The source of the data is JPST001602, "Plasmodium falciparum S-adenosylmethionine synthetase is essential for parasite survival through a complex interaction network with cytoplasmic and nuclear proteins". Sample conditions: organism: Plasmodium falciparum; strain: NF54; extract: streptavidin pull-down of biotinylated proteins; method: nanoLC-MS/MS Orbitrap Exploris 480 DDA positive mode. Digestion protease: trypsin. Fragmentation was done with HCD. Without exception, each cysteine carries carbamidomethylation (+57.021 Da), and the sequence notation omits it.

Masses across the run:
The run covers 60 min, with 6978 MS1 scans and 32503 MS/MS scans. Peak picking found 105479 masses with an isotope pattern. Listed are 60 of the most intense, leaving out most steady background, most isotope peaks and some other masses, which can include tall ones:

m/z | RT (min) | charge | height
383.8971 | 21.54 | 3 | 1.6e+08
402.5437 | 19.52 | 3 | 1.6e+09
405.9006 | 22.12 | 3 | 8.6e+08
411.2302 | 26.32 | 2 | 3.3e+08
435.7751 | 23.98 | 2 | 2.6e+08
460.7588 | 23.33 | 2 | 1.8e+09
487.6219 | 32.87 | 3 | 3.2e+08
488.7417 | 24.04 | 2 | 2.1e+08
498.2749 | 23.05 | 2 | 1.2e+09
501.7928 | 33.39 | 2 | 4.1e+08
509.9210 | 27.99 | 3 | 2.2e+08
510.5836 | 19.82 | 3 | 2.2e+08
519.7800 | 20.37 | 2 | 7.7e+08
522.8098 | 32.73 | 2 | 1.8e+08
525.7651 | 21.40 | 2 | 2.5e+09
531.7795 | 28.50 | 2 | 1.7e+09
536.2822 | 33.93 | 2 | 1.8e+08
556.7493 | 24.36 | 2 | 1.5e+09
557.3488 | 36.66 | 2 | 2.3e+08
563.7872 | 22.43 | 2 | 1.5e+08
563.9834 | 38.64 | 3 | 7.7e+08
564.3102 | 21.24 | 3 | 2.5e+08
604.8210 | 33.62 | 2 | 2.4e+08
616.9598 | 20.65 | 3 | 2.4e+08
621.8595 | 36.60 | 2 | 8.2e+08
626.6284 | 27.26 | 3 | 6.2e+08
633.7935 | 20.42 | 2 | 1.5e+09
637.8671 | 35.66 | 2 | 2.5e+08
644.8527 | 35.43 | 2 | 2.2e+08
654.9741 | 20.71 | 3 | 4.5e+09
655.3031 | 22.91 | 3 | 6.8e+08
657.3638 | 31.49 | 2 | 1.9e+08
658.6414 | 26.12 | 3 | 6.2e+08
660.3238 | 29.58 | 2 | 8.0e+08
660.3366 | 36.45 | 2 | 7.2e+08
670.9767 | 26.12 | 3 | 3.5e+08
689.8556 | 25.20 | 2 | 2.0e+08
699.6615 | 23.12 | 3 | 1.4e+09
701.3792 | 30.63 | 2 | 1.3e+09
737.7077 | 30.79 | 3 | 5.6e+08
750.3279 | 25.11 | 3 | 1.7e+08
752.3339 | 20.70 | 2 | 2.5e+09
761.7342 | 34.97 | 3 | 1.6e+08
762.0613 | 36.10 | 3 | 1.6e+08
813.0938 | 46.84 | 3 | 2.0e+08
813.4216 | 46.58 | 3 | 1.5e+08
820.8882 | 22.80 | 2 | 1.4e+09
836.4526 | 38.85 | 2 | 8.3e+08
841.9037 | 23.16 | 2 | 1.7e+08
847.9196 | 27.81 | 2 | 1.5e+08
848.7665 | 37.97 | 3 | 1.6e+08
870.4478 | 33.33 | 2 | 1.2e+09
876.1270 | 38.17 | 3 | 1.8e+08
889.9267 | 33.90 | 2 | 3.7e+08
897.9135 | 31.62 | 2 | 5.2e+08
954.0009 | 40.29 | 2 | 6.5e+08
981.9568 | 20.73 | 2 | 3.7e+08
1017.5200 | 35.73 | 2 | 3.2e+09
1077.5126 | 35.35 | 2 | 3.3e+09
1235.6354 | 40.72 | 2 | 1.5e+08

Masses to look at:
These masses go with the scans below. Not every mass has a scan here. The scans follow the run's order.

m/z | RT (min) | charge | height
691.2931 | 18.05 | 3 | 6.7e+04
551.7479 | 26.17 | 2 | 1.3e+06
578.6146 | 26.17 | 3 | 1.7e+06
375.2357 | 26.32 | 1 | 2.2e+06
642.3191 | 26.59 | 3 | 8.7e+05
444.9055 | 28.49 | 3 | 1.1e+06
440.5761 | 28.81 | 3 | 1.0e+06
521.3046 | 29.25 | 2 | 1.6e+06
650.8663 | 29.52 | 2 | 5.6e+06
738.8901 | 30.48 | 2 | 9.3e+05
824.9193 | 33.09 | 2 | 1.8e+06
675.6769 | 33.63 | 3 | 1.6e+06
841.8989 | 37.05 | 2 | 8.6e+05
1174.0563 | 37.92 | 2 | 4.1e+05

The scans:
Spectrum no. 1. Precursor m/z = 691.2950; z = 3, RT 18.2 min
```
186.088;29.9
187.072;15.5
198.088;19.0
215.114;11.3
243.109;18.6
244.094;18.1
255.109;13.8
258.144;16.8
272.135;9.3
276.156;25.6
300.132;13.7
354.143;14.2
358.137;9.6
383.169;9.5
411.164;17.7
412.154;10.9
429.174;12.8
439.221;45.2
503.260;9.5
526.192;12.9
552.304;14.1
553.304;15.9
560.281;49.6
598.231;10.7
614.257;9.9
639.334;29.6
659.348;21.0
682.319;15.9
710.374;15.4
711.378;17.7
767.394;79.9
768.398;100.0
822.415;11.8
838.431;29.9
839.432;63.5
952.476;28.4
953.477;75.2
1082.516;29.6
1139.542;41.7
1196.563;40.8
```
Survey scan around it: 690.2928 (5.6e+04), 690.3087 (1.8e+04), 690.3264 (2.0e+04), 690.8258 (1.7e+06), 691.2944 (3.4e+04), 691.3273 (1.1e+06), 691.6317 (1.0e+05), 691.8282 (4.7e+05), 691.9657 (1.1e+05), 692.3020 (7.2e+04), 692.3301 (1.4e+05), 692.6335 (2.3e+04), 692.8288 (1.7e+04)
Ions assigned: none made
Likeliest peptide: no peptide assigned

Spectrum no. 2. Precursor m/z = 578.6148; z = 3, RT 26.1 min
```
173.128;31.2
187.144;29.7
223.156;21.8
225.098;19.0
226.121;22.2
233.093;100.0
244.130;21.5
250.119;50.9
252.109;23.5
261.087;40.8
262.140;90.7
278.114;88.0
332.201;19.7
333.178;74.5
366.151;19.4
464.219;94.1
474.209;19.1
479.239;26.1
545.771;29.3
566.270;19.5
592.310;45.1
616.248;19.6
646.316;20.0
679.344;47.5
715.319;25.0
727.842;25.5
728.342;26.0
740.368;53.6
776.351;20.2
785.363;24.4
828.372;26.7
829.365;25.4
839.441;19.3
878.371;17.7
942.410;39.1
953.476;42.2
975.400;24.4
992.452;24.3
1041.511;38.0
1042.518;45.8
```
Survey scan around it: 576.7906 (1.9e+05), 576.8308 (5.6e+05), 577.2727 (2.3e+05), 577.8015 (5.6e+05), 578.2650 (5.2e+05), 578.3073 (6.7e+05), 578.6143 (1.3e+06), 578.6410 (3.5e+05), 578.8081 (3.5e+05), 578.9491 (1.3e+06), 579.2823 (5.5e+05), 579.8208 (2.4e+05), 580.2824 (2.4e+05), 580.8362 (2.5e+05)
Ions assigned:
592.310 y5
679.344 y6 +S
252.109 b2 +HN
366.151 b3 +N
479.239 b4 +I
566.270 b5 +S
828.372 b7 +FD
942.410 b8 +N
244.130 y2-NH3
728.342 b13-H2O²⁺
785.363 b14-H2O²⁺
Likeliest peptide: HNNISFDNISPYANK (prob. 99%)

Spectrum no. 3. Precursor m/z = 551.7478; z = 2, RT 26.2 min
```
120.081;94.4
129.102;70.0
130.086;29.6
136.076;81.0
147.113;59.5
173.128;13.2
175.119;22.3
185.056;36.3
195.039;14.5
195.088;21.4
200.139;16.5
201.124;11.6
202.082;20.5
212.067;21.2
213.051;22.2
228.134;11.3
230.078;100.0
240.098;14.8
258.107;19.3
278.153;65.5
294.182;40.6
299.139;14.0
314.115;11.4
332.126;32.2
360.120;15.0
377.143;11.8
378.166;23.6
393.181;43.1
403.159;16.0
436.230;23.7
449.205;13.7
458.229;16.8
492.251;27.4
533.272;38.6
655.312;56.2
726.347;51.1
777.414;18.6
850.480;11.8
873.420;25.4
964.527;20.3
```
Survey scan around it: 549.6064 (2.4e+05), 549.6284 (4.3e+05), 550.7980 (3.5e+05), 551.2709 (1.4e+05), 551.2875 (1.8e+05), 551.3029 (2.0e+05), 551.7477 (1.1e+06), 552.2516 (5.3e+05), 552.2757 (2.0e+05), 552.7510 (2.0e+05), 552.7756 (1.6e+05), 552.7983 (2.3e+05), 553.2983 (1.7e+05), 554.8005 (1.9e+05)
Ions assigned:
147.113 y1 +K
278.153 y2 +M
393.181 y3 +D
492.251 y4 +V
655.312 y5 +Y
726.347 y6 +A
873.420 y7 +F
230.078 b2 +DN
377.143 b3 +F
129.102 y1-H2O
130.086 y1-NH3
212.067 b2-H2O
213.051 b2-NH3
360.120 b3-NH3
202.082 a2
378.166 internal-YVD
449.205 internal-AYVD
120.081 F immonium
136.076 Y immonium
Likeliest peptide: DNFAYVDMK (prob. 99%)

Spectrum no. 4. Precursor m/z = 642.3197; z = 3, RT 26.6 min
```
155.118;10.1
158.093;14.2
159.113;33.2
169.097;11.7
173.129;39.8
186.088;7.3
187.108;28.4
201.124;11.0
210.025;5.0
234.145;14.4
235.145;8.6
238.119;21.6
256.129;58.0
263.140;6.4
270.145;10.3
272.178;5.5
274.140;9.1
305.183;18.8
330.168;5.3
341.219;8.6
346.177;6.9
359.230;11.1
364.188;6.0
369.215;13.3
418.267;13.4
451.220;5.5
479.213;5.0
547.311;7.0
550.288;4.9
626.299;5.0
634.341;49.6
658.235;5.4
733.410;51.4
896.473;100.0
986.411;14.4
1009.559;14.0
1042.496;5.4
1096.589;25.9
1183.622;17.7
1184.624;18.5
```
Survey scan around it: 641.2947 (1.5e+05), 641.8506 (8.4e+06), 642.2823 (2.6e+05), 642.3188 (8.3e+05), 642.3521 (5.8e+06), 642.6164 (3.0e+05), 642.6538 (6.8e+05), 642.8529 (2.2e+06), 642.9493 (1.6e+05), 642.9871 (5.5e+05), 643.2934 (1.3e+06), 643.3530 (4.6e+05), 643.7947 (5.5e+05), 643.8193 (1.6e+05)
Ions assigned:
626.299 y5
1042.496 y9
186.088 b2 +NA
158.093 a2
Likeliest peptide: NALDNLELETSVHNNNK (prob. 60%)
Looks chimeric with: VSSIYVSEIASK, 2+, precursor 641.85. Ions: b2 187.108, y2 234.145, b3 274.140, y3 305.183, y4 418.267, y5 547.311, b5 550.288, y6 634.341, y7 733.410, y8 896.473, y9 1009.559, y10 1096.589, y11 1183.622

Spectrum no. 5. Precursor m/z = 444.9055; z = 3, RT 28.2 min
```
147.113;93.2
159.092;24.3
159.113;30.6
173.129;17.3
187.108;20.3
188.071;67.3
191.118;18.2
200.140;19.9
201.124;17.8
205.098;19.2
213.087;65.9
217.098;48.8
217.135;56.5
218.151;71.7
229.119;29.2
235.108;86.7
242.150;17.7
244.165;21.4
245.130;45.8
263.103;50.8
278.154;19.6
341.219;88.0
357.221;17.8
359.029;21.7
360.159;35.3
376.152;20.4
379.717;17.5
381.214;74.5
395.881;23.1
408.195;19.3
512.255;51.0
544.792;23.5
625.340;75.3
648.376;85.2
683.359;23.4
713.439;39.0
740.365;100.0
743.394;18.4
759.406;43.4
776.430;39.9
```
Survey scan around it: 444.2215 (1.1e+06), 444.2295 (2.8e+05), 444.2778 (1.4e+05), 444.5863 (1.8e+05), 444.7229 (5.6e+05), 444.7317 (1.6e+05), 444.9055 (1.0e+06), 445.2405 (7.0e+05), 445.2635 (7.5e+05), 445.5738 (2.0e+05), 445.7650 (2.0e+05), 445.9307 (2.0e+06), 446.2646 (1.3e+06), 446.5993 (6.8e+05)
Ions assigned:
147.113 y1 +K
244.165 y2 +P
341.219 y3 +P
713.439 y6 +PFK
357.221 y6²⁺
544.792 y9²⁺ +PDY
395.881 y10³⁺ +P
245.130 b2 +FP
217.135 a2
376.152 internal-PDY
408.195 internal-YPF
Likeliest peptide: FPPDYPFKPPK (prob. 99%)

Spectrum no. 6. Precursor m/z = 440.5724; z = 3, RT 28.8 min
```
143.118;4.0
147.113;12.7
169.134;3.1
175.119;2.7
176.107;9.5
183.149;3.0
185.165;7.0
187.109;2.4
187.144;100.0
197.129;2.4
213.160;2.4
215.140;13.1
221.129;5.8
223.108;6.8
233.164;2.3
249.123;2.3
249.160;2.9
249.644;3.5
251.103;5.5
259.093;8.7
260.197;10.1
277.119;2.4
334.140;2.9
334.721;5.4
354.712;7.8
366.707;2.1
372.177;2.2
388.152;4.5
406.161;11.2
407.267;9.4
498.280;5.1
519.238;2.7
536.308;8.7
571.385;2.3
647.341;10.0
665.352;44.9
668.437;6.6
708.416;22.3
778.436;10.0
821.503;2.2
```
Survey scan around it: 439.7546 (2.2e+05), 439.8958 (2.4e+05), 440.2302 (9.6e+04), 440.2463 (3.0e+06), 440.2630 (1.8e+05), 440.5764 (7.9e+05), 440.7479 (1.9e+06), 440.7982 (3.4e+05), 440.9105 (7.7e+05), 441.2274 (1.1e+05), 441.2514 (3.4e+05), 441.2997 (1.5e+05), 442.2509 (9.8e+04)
Ions assigned:
175.119 y1 +R
498.280 y4 +HVS
249.644 y4²⁺
708.416 y6 +PI
354.712 y6²⁺
821.503 y7 +I
249.123 b2 +FT
221.129 a2
Likeliest peptide: FTSYIPIHVSR (prob. 90%)

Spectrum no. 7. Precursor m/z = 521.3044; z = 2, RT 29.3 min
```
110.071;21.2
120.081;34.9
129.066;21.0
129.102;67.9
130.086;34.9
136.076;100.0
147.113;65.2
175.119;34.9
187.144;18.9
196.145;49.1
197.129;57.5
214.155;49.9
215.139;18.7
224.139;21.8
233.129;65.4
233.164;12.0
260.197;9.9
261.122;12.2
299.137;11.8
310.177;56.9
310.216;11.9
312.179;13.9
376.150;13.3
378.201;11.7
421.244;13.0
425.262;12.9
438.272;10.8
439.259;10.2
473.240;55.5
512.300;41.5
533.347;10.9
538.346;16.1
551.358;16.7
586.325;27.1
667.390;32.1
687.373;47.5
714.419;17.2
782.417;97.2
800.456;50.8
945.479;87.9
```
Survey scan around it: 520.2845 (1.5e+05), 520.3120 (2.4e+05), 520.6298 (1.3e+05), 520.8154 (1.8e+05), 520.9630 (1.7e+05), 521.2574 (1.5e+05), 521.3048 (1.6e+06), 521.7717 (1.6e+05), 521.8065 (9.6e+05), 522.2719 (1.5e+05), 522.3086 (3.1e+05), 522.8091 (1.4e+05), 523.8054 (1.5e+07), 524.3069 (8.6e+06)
Ions assigned:
147.113 y1 +K
310.177 y2 +Y
473.240 y3 +Y
586.325 y4 +I
687.373 y5 +T
800.456 y6 +L
129.102 y1-H2O
130.086 y1-NH3
224.139 b2-H2O
438.272 b4-H2O
439.259 b4-NH3
551.358 b5-H2O
714.419 b6-H2O
214.155 a2
512.300 parent-H2O²⁺
187.144 internal-LT-CO
197.129 internal-LT-H2O
215.139 internal-LT
378.201 internal-TIY
136.076 Y immonium
Likeliest peptide: QILTIYYK (prob. 99%)

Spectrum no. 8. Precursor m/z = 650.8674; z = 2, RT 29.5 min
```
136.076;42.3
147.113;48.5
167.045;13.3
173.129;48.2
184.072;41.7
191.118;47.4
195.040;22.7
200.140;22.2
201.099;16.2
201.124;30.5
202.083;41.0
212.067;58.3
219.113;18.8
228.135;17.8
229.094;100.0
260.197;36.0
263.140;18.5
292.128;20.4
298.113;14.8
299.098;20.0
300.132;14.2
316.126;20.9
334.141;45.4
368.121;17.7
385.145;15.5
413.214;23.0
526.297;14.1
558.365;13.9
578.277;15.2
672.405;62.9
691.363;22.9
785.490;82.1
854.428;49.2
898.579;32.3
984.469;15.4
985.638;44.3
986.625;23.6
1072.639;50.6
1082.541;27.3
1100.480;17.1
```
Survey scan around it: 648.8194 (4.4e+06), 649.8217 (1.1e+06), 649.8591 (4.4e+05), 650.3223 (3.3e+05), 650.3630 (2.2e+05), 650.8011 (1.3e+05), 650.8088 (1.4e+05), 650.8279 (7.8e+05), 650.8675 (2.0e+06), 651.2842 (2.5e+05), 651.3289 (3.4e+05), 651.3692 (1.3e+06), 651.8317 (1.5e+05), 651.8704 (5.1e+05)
Ions assigned:
147.113 y1 +K
260.197 y2 +I
558.365 y5 +NAI
672.405 y6 +N
785.490 y7 +L
898.579 y8 +L
1072.639 y10 +SS
229.094 b2 +NN
316.126 b3 +S
212.067 b2-NH3
298.113 b3-H2O
299.098 b3-NH3
385.145 b4-H2O
201.099 a2
173.129 internal-SL-CO
184.072 internal-NS-H2O
200.140 internal-LN-CO
201.124 internal-SL
202.083 internal-NS
228.135 internal-LN
300.132 internal-NNA
413.214 internal-LNNA
Likeliest peptide: NNSSLLNNAIIK (prob. 99%)
Looks chimeric with: AFDIYLNESTK, 2+, precursor 650.83. Ions: b2 219.113, b3 334.141, y5 578.277, y6 691.363, y7 854.428, y9 1082.541

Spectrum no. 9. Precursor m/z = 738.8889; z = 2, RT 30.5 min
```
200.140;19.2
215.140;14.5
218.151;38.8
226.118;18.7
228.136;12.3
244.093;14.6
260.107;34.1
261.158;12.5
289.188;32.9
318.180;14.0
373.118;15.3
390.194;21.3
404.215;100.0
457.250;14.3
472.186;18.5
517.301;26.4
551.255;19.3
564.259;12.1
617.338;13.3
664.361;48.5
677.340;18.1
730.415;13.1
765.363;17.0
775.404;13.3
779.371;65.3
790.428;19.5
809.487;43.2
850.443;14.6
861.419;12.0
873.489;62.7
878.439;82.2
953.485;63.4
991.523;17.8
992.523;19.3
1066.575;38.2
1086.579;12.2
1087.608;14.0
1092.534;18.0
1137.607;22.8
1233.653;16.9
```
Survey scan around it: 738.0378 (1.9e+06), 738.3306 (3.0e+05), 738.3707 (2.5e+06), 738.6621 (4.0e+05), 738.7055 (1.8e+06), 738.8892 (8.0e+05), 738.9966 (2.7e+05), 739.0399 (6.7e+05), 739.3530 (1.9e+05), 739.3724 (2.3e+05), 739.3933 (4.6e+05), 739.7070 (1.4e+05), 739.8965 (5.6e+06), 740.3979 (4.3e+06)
Ions assigned:
390.194 y3 +NEK
730.415 y6 +LNL
1086.579 y9 +ENL
1233.653 y10 +F
617.338 y10²⁺
226.118 b2-H2O
Likeliest peptide: DKFENLLNLNEK (prob. 90%)

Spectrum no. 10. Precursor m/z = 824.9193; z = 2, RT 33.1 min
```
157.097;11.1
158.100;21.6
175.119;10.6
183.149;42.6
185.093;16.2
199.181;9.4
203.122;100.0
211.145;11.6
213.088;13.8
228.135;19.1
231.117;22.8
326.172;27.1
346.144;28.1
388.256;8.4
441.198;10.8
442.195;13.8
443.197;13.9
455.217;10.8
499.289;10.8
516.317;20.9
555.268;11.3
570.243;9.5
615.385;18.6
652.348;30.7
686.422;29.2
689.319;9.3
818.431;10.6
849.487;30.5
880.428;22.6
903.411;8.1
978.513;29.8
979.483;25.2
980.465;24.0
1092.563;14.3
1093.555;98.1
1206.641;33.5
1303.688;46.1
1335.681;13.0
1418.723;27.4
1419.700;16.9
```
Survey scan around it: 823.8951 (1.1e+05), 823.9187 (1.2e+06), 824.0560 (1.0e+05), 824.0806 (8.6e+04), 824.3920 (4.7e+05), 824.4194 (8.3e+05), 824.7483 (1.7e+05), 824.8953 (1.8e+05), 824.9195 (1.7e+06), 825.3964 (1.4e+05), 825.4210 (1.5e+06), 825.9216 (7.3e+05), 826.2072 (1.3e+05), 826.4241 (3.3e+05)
Ions assigned:
388.256 y3 +QLK
516.317 y4 +Q
615.385 y5 +V
686.422 y6 +A
849.487 y7 +Y
1093.555 y9 +DE
1206.641 y10 +I
1303.688 y11 +P
652.348 y11²⁺
1418.723 y12 +D
231.117 b2 +MV
346.144 b3 +D
443.197 b4 +P
499.289 y4-NH3
203.122 a2
183.149 internal-PI-CO
185.093 internal-DP-CO
211.145 internal-PI
213.088 internal-DP
228.135 internal-VQ
326.172 internal-DPI
441.198 internal-DPID
455.217 internal-PIDE
689.319 internal-PIDEYA
Likeliest peptide: MVDPIDEYAVQQLK (prob. 99%)

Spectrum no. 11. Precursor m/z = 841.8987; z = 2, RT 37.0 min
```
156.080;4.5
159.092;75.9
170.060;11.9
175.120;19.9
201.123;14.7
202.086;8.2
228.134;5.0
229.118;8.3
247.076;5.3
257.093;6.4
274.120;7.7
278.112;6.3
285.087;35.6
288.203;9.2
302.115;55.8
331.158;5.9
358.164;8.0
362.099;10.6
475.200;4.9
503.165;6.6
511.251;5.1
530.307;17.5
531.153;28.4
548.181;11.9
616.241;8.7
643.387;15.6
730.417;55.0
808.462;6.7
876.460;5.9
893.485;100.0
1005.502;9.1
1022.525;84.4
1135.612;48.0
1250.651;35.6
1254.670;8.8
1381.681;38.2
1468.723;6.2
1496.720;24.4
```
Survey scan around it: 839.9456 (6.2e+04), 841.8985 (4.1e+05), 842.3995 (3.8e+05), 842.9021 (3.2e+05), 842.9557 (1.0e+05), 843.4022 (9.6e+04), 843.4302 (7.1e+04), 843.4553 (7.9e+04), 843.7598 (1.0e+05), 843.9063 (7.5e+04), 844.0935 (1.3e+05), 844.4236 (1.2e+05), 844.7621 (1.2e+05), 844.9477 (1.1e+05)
Ions assigned:
175.120 y1 +R
288.203 y2 +I
530.307 y4 +NQ
643.387 y5 +L
730.417 y6 +S
893.485 y7 +Y
1022.525 y8 +E
1135.612 y9 +L
1250.651 y10 +D
1381.681 y11 +M
1496.720 y12 +D
302.115 b2 +WD
548.181 b4 +MD
876.460 y7-NH3
1005.502 y8-NH3
274.120 a2
201.123 internal-SL
228.134 internal-LN
229.118 internal-DL
247.076 internal-DM
358.164 internal-DLE
159.092 W immonium
Likeliest peptide: WDMDLEYSLNQIR (prob. 99%)

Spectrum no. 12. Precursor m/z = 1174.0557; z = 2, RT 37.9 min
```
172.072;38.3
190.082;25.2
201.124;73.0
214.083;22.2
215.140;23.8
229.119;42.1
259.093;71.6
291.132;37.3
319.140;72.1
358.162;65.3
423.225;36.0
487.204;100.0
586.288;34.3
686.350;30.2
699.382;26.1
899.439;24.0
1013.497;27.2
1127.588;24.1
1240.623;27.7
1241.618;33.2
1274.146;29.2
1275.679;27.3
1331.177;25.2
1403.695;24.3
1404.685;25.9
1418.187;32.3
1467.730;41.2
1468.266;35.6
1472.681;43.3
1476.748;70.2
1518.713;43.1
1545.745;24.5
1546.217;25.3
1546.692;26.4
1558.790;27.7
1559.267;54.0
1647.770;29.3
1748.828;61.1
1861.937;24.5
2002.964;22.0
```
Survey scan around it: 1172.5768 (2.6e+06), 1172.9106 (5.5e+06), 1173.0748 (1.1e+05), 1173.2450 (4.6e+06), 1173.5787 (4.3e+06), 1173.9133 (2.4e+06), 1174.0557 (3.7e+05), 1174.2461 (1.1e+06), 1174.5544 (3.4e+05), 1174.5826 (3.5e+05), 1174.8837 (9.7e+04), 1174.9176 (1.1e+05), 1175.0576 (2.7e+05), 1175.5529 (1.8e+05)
Ions assigned:
423.225 y3 +FEK
586.288 y4 +Y
1013.497 y8
1240.623 y10 +NL
1403.695 y11 +Y
229.119 b2 +DI
358.162 b3 +E
487.204 b4 +E
201.124 a2
1241.618 y10 iso1
Likeliest peptide: DIEEITENYNLNAELYFEK (prob. 99%)

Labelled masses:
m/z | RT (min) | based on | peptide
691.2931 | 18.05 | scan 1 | unassigned
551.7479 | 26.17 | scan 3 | DNFAYVDMK
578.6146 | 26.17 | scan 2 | HNNISFDNISPYANK
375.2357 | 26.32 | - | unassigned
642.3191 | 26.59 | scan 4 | NALDNLELETSVHNNNK (uncertain)
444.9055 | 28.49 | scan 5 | FPPDYPFKPPK
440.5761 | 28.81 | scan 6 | FTSYIPIHVSR
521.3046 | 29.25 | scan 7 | QILTIYYK
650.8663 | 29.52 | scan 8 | NNSSLLNNAIIK
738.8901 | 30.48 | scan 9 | DKFENLLNLNEK
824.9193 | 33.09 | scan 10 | MVDPIDEYAVQQLK
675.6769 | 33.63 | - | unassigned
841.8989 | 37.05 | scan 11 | WDMDLEYSLNQIR
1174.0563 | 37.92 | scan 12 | DIEEITENYNLNAELYFEK